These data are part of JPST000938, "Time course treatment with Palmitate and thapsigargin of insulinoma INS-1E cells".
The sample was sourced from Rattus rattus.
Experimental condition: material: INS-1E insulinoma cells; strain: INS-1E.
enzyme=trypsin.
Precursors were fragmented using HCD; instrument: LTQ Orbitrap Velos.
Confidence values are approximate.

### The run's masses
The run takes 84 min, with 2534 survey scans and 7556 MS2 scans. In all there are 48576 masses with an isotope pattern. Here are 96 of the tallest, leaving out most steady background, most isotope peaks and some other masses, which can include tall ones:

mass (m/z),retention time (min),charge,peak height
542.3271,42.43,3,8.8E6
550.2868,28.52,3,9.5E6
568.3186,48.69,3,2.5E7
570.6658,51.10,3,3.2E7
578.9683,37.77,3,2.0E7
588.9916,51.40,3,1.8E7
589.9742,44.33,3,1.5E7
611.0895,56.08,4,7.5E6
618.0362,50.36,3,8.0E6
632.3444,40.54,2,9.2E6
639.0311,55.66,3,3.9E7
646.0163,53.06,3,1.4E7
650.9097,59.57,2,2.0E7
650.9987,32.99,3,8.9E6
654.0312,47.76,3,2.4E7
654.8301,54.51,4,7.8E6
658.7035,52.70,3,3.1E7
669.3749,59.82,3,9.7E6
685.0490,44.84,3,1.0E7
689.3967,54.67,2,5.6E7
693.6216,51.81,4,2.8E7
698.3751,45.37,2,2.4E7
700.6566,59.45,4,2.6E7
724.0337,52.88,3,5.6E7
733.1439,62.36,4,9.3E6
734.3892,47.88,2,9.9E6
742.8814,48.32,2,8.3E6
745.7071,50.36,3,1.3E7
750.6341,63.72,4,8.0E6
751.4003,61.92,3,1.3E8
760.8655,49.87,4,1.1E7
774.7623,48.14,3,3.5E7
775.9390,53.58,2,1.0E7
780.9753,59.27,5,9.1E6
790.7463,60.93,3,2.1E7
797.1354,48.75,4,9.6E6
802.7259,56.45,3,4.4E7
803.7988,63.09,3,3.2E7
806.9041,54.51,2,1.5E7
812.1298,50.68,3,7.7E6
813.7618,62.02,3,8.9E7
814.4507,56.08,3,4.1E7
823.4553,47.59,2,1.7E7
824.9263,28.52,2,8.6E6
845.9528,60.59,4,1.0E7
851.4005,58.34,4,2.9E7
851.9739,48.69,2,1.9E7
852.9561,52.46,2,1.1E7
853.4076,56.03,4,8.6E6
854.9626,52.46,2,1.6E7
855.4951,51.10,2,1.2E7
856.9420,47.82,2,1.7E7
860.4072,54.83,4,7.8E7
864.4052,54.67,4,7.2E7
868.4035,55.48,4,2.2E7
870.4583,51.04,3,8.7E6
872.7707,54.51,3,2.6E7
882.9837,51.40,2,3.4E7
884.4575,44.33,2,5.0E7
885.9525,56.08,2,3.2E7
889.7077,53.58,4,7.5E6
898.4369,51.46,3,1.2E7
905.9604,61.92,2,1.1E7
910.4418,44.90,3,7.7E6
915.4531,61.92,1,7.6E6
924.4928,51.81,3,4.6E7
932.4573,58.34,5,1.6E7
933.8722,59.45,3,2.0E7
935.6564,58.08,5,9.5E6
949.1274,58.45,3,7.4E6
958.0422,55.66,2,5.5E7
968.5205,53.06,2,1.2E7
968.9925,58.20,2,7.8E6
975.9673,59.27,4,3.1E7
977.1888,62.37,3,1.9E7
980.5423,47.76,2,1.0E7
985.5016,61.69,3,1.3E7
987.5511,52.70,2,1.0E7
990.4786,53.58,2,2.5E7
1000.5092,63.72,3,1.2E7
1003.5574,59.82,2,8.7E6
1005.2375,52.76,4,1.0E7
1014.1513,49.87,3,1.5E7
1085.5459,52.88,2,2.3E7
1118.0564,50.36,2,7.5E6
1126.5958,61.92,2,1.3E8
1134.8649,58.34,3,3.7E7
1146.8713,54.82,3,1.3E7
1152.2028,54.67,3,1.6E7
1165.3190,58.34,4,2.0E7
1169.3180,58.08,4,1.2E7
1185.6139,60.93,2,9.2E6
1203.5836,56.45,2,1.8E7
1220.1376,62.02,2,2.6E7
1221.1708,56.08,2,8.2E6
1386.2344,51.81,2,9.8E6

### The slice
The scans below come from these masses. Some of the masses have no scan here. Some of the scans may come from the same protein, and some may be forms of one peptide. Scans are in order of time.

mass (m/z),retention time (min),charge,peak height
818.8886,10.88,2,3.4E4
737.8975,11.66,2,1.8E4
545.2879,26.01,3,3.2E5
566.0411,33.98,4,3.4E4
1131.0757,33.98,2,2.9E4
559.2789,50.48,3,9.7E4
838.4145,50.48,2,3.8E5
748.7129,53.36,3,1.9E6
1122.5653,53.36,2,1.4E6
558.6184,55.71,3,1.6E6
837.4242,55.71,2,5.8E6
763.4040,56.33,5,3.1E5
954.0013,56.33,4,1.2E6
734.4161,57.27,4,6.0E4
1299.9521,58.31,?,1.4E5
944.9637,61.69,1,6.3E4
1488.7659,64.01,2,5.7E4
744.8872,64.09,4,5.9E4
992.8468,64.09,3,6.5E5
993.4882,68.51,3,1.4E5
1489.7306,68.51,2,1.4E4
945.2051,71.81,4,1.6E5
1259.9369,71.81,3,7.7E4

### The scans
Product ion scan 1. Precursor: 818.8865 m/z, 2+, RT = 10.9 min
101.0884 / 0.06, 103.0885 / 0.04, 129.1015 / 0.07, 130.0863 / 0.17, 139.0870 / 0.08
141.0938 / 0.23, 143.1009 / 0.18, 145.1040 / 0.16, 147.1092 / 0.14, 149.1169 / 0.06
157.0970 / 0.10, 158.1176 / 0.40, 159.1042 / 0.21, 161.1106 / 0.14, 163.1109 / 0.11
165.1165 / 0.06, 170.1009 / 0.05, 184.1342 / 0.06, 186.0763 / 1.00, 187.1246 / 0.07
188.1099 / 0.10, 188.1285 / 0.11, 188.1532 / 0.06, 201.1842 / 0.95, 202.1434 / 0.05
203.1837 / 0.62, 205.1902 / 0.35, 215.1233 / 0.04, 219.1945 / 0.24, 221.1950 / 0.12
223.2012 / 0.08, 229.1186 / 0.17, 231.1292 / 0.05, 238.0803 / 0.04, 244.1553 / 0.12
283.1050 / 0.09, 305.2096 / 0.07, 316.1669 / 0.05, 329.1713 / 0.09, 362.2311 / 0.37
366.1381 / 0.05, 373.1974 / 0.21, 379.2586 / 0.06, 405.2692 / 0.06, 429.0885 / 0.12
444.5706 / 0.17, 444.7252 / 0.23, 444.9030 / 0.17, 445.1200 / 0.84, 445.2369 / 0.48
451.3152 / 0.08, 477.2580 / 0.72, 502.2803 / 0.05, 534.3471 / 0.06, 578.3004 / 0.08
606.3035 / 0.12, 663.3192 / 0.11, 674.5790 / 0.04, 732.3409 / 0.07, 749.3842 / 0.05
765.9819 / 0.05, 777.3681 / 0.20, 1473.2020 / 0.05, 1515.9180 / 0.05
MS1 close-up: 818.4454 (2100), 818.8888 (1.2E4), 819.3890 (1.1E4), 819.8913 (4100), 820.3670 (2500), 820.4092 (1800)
First choice: no confident match

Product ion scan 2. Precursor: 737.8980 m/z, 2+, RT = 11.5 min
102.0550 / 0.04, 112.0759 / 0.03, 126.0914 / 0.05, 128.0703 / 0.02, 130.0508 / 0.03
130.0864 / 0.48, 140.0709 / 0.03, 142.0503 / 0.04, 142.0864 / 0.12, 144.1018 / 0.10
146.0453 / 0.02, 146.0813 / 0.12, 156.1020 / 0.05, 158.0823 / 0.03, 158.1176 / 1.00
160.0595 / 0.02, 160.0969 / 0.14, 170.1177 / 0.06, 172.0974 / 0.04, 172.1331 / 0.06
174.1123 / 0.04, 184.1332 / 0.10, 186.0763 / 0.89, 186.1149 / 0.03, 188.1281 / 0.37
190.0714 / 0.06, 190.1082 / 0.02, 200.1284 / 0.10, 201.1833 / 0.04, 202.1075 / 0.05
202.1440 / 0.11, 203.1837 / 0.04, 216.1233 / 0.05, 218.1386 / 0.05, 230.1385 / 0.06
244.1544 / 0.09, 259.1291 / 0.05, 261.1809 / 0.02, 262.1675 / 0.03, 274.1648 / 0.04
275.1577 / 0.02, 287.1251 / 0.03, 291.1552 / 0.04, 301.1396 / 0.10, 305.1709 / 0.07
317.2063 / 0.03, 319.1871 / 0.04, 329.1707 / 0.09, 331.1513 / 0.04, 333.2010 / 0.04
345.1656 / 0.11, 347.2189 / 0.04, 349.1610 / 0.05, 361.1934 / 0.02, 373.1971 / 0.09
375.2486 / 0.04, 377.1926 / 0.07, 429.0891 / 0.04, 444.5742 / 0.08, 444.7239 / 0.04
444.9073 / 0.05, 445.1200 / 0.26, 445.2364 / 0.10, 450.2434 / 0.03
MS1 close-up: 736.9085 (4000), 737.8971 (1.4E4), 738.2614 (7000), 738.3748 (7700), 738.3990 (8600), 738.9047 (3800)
First choice: unidentified

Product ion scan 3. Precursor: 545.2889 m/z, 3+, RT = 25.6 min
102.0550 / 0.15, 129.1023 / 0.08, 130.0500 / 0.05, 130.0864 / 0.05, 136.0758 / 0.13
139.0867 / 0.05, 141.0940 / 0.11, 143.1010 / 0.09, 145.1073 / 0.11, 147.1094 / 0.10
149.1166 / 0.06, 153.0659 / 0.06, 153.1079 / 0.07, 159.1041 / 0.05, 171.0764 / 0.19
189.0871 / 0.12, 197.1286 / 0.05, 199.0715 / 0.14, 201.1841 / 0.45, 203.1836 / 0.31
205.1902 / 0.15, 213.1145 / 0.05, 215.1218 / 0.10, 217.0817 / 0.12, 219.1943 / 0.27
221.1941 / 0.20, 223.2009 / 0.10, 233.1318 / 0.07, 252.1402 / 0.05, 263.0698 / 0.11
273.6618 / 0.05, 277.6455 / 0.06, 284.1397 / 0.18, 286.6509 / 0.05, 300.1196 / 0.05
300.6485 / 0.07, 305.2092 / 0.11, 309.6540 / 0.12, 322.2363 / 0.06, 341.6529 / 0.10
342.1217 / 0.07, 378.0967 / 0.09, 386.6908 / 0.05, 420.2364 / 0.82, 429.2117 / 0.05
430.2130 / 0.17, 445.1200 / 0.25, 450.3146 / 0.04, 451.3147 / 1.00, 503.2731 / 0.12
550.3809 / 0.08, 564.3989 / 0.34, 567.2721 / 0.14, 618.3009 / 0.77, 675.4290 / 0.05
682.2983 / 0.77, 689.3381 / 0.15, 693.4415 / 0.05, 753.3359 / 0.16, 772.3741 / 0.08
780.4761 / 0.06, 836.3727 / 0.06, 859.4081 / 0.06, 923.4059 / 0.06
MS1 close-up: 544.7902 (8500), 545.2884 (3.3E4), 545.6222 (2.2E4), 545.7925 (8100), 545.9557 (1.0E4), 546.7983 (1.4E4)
First choice: [iTRAQ8plex]-DM[Oxidation]DATSELK[iTRAQ8plex] (prob. 99%)
Marked peaks: immonium E (102.0550) | cleaved tag (305.2092) | b1 (420.2364) | y1 (451.3147) | b2-CH4SO (503.2731) | y2 (564.3989) | b2 (567.2721) | b3-CH4SO (618.3009) | y3-H2O (675.4290) | b3 (682.2983) | b4-CH4SO (689.3381) | y3 (693.4415) | b4 (753.3359) | y4 (780.4761) | b5-H2O (836.3727) | b6-H2O (923.4059)

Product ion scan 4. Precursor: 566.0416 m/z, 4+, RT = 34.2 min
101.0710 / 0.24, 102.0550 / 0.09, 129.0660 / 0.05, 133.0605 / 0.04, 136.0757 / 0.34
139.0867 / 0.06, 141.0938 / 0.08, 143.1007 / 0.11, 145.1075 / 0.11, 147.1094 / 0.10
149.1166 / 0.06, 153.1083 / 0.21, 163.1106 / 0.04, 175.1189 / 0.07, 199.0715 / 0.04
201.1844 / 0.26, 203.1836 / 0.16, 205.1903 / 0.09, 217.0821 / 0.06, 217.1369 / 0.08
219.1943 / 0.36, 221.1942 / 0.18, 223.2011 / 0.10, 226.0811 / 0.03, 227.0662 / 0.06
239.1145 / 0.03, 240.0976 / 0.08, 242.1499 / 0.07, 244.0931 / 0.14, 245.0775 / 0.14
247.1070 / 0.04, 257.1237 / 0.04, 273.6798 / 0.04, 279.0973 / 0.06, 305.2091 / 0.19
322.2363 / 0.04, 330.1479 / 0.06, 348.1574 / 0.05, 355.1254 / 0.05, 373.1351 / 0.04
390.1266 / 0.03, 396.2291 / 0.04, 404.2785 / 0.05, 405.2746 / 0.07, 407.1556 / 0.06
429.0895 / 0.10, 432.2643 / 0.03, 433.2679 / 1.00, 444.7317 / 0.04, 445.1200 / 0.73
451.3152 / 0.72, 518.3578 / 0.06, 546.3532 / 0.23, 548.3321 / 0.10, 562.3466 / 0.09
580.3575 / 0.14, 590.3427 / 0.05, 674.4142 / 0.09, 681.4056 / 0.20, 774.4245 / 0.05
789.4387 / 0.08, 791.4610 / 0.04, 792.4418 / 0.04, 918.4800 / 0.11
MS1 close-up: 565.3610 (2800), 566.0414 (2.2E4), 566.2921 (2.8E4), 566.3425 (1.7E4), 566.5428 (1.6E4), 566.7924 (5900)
First choice: [iTRAQ8plex]-QLQDEYDQQQTEK[iTRAQ8plex] (prob. 99%)
Marked peaks: immonium Q (101.0710) | immonium E (102.0550) | immonium Y (136.0757) | cleaved tag (305.2091) | internal QDE-H2O (355.1254) | internal QDE (373.1351) | y4-H2O++ (396.2291) | a1 (405.2746) | internal YDQ (407.1556) | b1 (433.2679) | y1 (451.3152) | a2 (518.3578) | b2 (546.3532) | y2-H2O (562.3466) | y2 (580.3575) | b3 (674.4142) | y3 (681.4056) | b4 (789.4387) | y4-H2O (791.4610) | y4-NH3 (792.4418) | b5 (918.4800)

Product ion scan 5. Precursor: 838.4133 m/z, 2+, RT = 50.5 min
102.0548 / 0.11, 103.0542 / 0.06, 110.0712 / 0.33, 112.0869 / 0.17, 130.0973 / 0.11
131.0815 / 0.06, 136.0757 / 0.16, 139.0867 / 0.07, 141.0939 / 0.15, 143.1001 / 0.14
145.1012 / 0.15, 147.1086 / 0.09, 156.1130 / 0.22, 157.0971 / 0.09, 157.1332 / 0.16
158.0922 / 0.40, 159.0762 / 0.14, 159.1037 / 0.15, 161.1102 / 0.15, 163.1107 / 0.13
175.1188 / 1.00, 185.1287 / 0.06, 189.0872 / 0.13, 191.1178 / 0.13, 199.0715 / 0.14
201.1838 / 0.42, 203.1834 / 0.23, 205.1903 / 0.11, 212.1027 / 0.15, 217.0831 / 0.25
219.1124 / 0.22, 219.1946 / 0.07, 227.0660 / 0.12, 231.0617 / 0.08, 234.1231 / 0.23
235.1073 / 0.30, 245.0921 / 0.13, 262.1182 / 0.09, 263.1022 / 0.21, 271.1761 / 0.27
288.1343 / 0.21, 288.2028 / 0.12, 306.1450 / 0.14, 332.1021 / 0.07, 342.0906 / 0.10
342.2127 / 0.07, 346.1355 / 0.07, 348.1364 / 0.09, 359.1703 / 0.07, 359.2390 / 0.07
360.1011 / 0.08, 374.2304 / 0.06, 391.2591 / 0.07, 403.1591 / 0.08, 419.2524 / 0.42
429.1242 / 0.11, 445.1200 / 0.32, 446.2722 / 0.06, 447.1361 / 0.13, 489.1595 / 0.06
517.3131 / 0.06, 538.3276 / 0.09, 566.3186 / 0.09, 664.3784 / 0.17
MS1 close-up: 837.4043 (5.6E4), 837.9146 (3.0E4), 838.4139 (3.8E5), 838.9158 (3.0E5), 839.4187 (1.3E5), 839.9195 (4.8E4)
First choice: [iTRAQ8plex]-NFSEDDFASALR (prob. 99%)
Marked peaks: immonium E (102.0548) | immonium R-NH3 (112.0869) | y1-NH3 (158.0922) | y1 (175.1188) | y2-NH3 (271.1761) | internal FAS-H2O (288.1343) | y2 (288.2028) | internal FAS (306.1450) | internal EDD-H2O (342.0906) | y3-NH3 (342.2127) | y3 (359.2390) | internal EDD (360.1011) | a1 (391.2591) | b1 (419.2524) | y4 (446.2722) | internal SEDD (447.1361) | y5 (517.3131) | a2 (538.3276) | b2 (566.3186) | y6 (664.3784)

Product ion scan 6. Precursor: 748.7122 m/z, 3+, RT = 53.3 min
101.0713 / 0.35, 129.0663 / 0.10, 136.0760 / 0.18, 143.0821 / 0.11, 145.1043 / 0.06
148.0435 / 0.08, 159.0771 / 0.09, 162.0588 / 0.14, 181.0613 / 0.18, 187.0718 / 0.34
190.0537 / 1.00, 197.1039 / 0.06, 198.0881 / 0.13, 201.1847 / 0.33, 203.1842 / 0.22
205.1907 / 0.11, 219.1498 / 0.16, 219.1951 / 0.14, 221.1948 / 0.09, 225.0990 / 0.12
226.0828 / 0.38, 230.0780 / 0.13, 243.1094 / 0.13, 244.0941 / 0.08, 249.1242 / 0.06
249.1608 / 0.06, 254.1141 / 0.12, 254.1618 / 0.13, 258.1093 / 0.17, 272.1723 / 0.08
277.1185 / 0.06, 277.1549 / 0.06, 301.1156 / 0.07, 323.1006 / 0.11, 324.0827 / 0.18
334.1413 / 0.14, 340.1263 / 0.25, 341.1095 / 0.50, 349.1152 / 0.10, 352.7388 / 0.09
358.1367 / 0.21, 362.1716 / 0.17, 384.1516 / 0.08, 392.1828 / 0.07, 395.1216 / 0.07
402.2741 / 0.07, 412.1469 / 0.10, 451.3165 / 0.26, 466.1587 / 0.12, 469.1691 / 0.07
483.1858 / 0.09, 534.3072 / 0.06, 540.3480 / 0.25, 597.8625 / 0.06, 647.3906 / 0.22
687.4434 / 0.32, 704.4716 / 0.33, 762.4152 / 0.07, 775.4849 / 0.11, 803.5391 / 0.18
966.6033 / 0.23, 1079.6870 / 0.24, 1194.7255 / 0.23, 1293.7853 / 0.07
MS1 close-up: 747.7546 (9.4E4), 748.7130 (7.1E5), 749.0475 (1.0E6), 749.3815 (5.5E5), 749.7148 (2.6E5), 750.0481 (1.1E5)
First choice: [Acetyl]-M[Oxidation]QNDAGEFVDLYVPRK[iTRAQ8plex] (prob. 99%)
Marked peaks: immonium Q (101.0713) | immonium Y (136.0760) | a1 (162.0588) | b1 (190.0537) | internal DAG (244.0941) | b2-CH4SO (254.1141) | internal AGE (258.1093) | internal NDA (301.1156) | internal GEF (334.1413) | y3++ (352.7388) | internal QND (358.1367) | internal FVD (362.1716) | internal DLY (392.1828) | y4++ (402.2741) | y1 (451.3165) | b4-CH4SO (483.1858) | y6++ (540.3480) | y7++ (597.8625) | y8++ (647.3906) | y3-NH3 (687.4434) | y3 (704.4716) | y4 (803.5391) | y5 (966.6033) | y6 (1079.6870) | y7 (1194.7255) | y8 (1293.7853)

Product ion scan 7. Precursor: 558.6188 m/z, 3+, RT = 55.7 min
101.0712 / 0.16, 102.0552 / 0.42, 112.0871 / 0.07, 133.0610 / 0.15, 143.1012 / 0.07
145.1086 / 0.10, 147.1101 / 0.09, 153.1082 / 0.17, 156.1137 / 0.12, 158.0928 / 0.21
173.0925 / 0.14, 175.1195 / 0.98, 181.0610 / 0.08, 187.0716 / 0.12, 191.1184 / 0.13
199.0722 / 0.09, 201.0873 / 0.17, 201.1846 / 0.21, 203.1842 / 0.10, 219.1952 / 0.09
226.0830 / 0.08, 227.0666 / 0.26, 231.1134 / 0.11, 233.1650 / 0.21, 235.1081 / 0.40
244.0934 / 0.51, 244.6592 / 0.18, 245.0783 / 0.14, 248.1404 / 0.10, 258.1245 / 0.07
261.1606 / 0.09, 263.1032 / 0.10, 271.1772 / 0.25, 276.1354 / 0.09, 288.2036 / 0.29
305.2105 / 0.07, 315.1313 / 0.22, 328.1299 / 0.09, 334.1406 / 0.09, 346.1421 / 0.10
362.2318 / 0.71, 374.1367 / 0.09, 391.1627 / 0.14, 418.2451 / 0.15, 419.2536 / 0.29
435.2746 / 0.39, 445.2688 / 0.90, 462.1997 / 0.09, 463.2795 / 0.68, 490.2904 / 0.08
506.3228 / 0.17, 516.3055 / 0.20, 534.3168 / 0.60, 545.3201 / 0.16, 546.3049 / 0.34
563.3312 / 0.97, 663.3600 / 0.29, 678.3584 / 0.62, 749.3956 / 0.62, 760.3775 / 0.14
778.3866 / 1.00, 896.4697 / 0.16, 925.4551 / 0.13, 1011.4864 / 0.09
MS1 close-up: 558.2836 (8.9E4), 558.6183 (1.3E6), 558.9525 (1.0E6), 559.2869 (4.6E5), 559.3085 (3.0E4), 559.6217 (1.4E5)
First choice: [iTRAQ8plex]-GTAEDFADQFLR (prob. 99%)
Marked peaks: immonium Q (101.0712) | immonium E (102.0552) | immonium R-NH3 (112.0871) | y1-NH3 (158.0928) | internal TA (173.0925) | y1 (175.1195) | internal AD (187.0716) | internal AE (201.0873) | internal ED-H2O (227.0666) | internal FL-CO (233.1650) | internal DF-CO (235.1081) | internal DQ (244.0934) | internal ED (245.0783) | internal QF-CO (248.1404) | internal FL (261.1606) | internal DF (263.1032) | y2-NH3 (271.1772) | internal QF (276.1354) | y2 (288.2036) | cleaved tag (305.2105) | internal ADQ (315.1313) | internal DFA (334.1406) | b1 (362.2318) | internal DQF (391.1627) | y3-NH3 (418.2451) | y3 (435.2746) | b2-H2O (445.2688) | internal FADQ (462.1997) | b2 (463.2795) | a3 (506.3228) | b3-H2O (516.3055) | b3 (534.3168) | y4-H2O (545.3201) | y4-NH3 (546.3049) | y4 (563.3312) | b4 (663.3600) | y5 (678.3584) | y6 (749.3956) | b5-H2O (760.3775) | b5 (778.3866) | y7 (896.4697) | b6 (925.4551) | y8 (1011.4864)

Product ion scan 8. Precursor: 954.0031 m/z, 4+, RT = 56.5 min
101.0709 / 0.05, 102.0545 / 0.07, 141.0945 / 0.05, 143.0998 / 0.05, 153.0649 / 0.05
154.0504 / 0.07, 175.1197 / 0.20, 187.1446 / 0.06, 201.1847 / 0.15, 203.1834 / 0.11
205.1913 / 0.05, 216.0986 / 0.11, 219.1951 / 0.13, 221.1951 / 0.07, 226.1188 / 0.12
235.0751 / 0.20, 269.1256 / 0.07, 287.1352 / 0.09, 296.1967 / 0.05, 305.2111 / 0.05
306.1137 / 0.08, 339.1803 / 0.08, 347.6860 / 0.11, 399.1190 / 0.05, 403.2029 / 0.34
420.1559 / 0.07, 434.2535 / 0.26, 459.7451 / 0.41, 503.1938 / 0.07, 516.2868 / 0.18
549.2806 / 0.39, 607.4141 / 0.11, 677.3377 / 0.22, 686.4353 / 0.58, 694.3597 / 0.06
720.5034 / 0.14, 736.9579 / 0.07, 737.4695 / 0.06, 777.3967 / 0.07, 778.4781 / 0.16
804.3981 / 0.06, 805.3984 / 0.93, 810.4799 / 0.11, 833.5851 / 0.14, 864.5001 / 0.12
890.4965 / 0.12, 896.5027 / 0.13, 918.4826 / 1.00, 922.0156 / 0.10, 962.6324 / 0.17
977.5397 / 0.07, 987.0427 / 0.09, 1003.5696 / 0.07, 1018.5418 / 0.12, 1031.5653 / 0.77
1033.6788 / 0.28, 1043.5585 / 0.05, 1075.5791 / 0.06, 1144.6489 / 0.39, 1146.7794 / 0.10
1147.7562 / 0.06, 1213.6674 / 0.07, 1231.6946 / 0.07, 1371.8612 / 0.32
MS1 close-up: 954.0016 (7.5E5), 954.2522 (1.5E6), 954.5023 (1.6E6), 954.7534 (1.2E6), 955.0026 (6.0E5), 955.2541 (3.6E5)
First choice: [iTRAQ8plex]-EDQQLLLSM[Oxidation]ANTLEDGDM[Oxidation]TPQLAEIIK[iTRAQ8plex]R (prob. 99%)
Marked peaks: immonium Q (101.0709) | immonium E (102.0545) | y1 (175.1197) | internal NT (216.0986) | internal PQ (226.1188) | internal SM[Oxidation] (235.0751) | internal ANT-H2O (269.1256) | internal ANT (287.1352) | cleaved tag (305.2111) | internal SM[Oxidation]A (306.1137) | internal SM[Oxidation]AN (420.1559) | b1 (434.2535) | b2 (549.2806) | y2 (607.4141) | b3 (677.3377) | y9++ (686.4353) | y3 (720.5034) | y10++ (736.9579) | y10++ isotope (737.4695) | a4 (777.3967) | y11-CH4SO++ (778.4781) | b4 (805.3984) | y11++ (810.4799) | y4 (833.5851) | y13-CH4SO++ (864.5001) | a5 (890.4965) | y13++ (896.5027) | b5 (918.4826) | y5 (962.6324) | a6 (1003.5696) | y15++ (1018.5418) | b6 (1031.5653) | y6 (1033.6788) | b7 (1144.6489) | b8-H2O (1213.6674) | b8 (1231.6946) | y9 (1371.8612)

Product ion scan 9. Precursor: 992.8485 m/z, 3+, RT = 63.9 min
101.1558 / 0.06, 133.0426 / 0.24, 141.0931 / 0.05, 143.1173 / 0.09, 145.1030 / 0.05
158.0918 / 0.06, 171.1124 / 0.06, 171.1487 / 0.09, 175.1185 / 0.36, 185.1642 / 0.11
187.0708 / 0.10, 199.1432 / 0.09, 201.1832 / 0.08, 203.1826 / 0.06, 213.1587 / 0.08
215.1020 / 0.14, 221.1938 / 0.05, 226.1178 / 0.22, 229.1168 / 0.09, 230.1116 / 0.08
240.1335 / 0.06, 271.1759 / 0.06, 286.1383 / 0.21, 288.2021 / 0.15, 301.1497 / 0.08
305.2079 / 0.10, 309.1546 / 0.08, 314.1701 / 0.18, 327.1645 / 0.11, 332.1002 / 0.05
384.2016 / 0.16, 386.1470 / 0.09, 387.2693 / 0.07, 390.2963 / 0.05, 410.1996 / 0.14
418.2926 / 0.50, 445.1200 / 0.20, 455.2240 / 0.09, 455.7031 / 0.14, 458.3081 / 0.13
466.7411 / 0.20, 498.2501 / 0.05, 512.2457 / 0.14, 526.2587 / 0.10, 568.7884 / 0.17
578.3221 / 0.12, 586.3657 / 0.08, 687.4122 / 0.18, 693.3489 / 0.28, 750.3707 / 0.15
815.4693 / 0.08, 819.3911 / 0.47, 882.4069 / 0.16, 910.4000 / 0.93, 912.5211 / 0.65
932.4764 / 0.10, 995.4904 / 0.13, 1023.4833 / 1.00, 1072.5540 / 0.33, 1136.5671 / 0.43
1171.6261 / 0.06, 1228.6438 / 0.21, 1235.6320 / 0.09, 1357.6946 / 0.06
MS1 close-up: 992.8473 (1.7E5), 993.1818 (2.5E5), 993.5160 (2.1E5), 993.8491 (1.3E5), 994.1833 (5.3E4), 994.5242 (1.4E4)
First choice: [iTRAQ8plex]-IC[Carbamidomethyl]DGC[Carbamidomethyl]IIVVDAVEGVC[Carbamidomethyl]PQTQAVLR (prob. 99%)
Marked peaks: immonium C(cam) (133.0426) | internal AV-CO (143.1173) | y1-NH3 (158.0918) | internal AV (171.1124) | internal VV-CO (171.1487) | y1 (175.1185) | internal IV-CO (185.1642) | internal DA (187.0708) | internal VV (199.1432) | internal IV (213.1587) | internal VD (215.1020) | internal PQ (226.1178) | internal VE (229.1168) | internal QT (230.1116) | y2-NH3 (271.1759) | internal VDA (286.1383) | y2 (288.2021) | internal TQA (301.1497) | cleaved tag (305.2079) | internal PQT-H2O (309.1546) | internal VVD (314.1701) | internal PQT (327.1645) | internal C[Carbamidomethyl]PQ (386.1470) | y3 (387.2693) | a1 (390.2963) | b1 (418.2926) | internal PQTQ (455.2240) | y4 (458.3081) | internal PQTQA (526.2587) | b2 (578.3221) | y5 (586.3657) | y6 (687.4122) | b3 (693.3489) | b4 (750.3707) | y7 (815.4693) | a5 (882.4069) | b5 (910.4000) | y8 (912.5211) | a6 (995.4904) | b6 (1023.4833) | y9 (1072.5540) | b7 (1136.5671) | y10 (1171.6261) | y11 (1228.6438) | b8 (1235.6320) | y12 (1357.6946)

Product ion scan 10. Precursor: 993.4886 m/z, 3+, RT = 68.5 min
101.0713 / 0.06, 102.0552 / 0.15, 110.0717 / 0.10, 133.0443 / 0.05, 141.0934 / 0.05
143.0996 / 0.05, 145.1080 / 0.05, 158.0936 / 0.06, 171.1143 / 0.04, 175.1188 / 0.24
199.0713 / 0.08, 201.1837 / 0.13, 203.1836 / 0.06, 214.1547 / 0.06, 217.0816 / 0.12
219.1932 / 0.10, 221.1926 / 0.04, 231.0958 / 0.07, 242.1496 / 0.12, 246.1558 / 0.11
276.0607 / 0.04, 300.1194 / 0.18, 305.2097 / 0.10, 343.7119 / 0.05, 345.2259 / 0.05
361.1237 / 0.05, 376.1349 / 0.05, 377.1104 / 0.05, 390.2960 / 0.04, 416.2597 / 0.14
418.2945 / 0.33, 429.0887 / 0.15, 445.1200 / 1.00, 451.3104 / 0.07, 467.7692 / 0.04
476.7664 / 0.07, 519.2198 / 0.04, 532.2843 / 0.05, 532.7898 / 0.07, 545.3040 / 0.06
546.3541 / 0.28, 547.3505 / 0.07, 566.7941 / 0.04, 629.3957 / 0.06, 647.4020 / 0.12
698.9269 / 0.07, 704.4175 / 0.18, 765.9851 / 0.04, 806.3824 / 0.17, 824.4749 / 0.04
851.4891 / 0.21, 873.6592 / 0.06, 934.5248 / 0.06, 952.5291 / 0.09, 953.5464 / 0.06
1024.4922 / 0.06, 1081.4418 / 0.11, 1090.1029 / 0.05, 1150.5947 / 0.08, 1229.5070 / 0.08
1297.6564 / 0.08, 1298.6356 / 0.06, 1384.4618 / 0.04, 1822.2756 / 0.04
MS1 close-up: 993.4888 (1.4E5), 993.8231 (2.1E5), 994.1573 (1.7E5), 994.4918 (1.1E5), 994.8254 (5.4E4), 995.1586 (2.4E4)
First choice: [iTRAQ8plex]-LQTGFTESEVLQIFC[Carbamidomethyl]DTC[Carbamidomethyl]EAVAR (prob. 99%)
Marked peaks: immonium Q (101.0713) | immonium E (102.0552) | immonium C(cam) (133.0443) | y1-NH3 (158.0936) | y1 (175.1188) | internal AVA (242.1496) | y2 (246.1558) | cleaved tag (305.2097) | y3 (345.2259) | internal C[Carbamidomethyl]DT (377.1104) | a1 (390.2960) | y4 (416.2597) | b1 (418.2945) | y5 (545.3040) | b2 (546.3541) | b2 isotope (547.3505) | b3-H2O (629.3957) | b3 (647.4020) | b4 (704.4175) | y7 (806.3824) | b5 (851.4891) | b6-H2O (934.5248) | b6 (952.5291) | b6 isotope (953.5464) | y9 (1081.4418) | b8-H2O (1150.5947) | b9 (1297.6564)

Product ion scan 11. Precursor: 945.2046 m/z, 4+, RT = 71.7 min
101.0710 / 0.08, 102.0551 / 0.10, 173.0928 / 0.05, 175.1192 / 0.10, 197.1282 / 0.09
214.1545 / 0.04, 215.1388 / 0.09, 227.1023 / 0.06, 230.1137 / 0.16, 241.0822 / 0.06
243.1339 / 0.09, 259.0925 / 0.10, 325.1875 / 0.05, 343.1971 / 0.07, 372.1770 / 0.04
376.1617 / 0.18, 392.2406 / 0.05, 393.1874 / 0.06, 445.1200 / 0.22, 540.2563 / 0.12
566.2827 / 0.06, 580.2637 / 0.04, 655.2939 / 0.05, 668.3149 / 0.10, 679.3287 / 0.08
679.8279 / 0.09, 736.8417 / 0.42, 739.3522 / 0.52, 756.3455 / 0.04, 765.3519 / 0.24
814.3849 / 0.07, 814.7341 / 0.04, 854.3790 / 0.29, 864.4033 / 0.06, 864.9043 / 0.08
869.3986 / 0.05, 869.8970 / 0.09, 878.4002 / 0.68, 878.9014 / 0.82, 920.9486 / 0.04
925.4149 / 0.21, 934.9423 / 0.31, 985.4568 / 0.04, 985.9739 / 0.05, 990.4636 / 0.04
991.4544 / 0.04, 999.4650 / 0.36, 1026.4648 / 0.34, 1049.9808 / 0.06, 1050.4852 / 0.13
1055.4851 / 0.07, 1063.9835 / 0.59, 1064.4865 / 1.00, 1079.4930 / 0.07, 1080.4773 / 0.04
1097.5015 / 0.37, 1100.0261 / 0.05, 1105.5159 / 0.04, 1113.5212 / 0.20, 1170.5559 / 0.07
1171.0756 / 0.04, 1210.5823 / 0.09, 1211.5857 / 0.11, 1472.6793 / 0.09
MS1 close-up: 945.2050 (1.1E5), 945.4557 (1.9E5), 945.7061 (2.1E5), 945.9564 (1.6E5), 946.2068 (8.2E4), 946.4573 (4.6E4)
First choice: [iTRAQ8plex]-SFC[Carbamidomethyl]ERFPEDGPELEEVLTQLATADAQFW[Dioxidation]R (prob. 90%)
Marked peaks: immonium Q (101.0710) | immonium E (102.0551) | internal AT (173.0928) | y1 (175.1192) | internal LT-H2O (197.1282) | internal LT (215.1388) | internal PE (227.1023) | internal TQ (230.1137) | internal EE-H2O (241.0822) | internal EL (243.1339) | internal EE (259.0925) | internal LTQ-H2O (325.1875) | internal LTQ (343.1971) | internal ELE (372.1770) | y2-NH3 (376.1617) | b1 (392.2406) | y2 (393.1874) | y3 (540.2563) | b6++ (566.2827) | y4 (668.3149) | b8++ (679.3287) | b8++ isotope (679.8279) | b9++ (736.8417) | y5 (739.3522) | b10-H2O++ (756.3455) | b10++ (765.3519) | y6 (854.3790) | b12-H2O++ (869.3986) | b12-H2O++ isotope (869.8970) | b12++ (878.4002) | b12++ isotope (878.9014) | y7 (925.4149) | b13++ (934.9423) | b14-H2O++ (990.4636) | b14++ (999.4650) | y8 (1026.4648) | b15++ (1063.9835) | b15++ isotope (1064.4865) | y9-H2O (1079.4930) | y9 (1097.5015) | b16++ (1113.5212) | y10 (1210.5823) | b7-NH3 (1211.5857) | b9 (1472.6793)

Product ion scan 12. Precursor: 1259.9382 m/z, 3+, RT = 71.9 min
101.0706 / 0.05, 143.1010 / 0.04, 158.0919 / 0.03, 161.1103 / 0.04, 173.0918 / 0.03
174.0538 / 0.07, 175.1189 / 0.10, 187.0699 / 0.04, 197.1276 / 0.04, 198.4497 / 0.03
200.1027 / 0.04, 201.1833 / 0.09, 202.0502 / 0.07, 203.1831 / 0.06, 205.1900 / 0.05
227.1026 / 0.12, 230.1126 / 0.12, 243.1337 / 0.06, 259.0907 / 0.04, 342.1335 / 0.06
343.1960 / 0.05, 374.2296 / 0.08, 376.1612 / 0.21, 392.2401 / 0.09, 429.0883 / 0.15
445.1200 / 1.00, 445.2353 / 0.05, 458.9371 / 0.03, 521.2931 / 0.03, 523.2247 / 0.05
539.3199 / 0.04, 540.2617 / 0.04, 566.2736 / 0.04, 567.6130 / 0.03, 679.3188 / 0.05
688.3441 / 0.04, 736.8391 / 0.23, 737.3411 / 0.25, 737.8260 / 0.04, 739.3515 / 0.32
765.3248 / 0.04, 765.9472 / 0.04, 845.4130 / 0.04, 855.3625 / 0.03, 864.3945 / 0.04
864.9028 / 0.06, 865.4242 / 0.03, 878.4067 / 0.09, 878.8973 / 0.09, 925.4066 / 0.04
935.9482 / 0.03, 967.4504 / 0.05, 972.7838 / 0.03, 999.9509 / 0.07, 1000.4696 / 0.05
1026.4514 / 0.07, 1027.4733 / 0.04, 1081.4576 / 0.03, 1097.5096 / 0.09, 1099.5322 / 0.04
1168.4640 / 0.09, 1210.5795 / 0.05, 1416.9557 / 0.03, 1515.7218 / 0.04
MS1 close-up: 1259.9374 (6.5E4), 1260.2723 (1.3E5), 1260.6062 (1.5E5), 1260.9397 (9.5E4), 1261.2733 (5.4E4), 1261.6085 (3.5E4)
The same neutral mass as scan 11, at another charge and at about the same time. Shared peaks include that scan's b12++, y1, y3, y5, y7, y8, y9 and y10.
First choice: [iTRAQ8plex]-SFC[Carbamidomethyl]ERFPEDGPELEEVLTQLATADAQFW[Dioxidation]R (prob. 90%)
Marked peaks: immonium Q (101.0706) | y1-NH3 (158.0919) | y1 (175.1189) | internal PED (342.1335) | internal LTQ (343.1960) | y2-NH3 (376.1612) | b1 (392.2401) | b2-H2O (521.2931) | y3-NH3 (523.2247) | b2 (539.3199) | y3 (540.2617) | b6++ (566.2736) | b8++ (679.3188) | b9++ (736.8391) | b9++ isotope (737.3411) | y5 (739.3515) | b10++ (765.3248) | b12++ (878.4067) | b12++ isotope (878.8973) | y7 (925.4066) | b5-NH3 (967.4504) | y8 (1026.4514) | y9 (1097.5096) | y10 (1210.5795)

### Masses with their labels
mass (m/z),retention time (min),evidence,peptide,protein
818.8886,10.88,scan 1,unknown,-
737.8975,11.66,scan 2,unknown,-
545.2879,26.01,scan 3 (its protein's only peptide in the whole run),[iTRAQ8plex]-DM[Oxidation]DATSELK[iTRAQ8plex],Mmgt1 (rests on one peptide)
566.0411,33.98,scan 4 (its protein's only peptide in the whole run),[iTRAQ8plex]-QLQDEYDQQQTEK[iTRAQ8plex],Rbsn (rests on one peptide)
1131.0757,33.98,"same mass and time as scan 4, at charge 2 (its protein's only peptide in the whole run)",[iTRAQ8plex]-QLQDEYDQQQTEK[iTRAQ8plex],Rbsn (rests on one peptide)
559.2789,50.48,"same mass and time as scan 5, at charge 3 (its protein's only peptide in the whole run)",[iTRAQ8plex]-NFSEDDFASALR,Ttc14 (rests on one peptide)
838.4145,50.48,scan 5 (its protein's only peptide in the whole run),[iTRAQ8plex]-NFSEDDFASALR,Ttc14 (rests on one peptide)
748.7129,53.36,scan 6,[Acetyl]-M[Oxidation]QNDAGEFVDLYVPRK[iTRAQ8plex],Rps21
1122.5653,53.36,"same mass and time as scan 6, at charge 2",[Acetyl]-M[Oxidation]QNDAGEFVDLYVPRK[iTRAQ8plex],Rps21
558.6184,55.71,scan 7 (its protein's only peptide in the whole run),[iTRAQ8plex]-GTAEDFADQFLR,Surf4 (rests on one peptide)
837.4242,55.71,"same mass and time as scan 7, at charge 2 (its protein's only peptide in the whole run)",[iTRAQ8plex]-GTAEDFADQFLR,Surf4 (rests on one peptide)
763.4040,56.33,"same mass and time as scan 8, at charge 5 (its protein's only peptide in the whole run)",[iTRAQ8plex]-EDQQLLLSM[Oxidation]ANTLEDGDM[Oxidation]TPQLAEIIK[iTRAQ8plex]R,Gnat3 (rests on one peptide)
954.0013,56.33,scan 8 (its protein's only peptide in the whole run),[iTRAQ8plex]-EDQQLLLSM[Oxidation]ANTLEDGDM[Oxidation]TPQLAEIIK[iTRAQ8plex]R,Gnat3 (rests on one peptide)
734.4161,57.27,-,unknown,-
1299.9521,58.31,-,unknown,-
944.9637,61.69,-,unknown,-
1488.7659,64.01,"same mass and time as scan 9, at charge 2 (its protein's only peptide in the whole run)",[iTRAQ8plex]-IC[Carbamidomethyl]DGC[Carbamidomethyl]IIVVDAVEGVC[Carbamidomethyl]PQTQAVLR,Efl1 (rests on one peptide)
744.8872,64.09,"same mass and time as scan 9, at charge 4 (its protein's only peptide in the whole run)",[iTRAQ8plex]-IC[Carbamidomethyl]DGC[Carbamidomethyl]IIVVDAVEGVC[Carbamidomethyl]PQTQAVLR,Efl1 (rests on one peptide)
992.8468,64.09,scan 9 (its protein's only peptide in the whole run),[iTRAQ8plex]-IC[Carbamidomethyl]DGC[Carbamidomethyl]IIVVDAVEGVC[Carbamidomethyl]PQTQAVLR,Efl1 (rests on one peptide)
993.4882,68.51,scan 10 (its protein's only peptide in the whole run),[iTRAQ8plex]-LQTGFTESEVLQIFC[Carbamidomethyl]DTC[Carbamidomethyl]EAVAR,Bmp2k (rests on one peptide)
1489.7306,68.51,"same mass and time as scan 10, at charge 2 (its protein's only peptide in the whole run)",[iTRAQ8plex]-LQTGFTESEVLQIFC[Carbamidomethyl]DTC[Carbamidomethyl]EAVAR,Bmp2k (rests on one peptide)
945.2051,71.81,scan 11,[iTRAQ8plex]-SFC[Carbamidomethyl]ERFPEDGPELEEVLTQLATADAQFW[Dioxidation]R,Dpp3
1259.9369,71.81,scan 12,[iTRAQ8plex]-SFC[Carbamidomethyl]ERFPEDGPELEEVLTQLATADAQFW[Dioxidation]R,Dpp3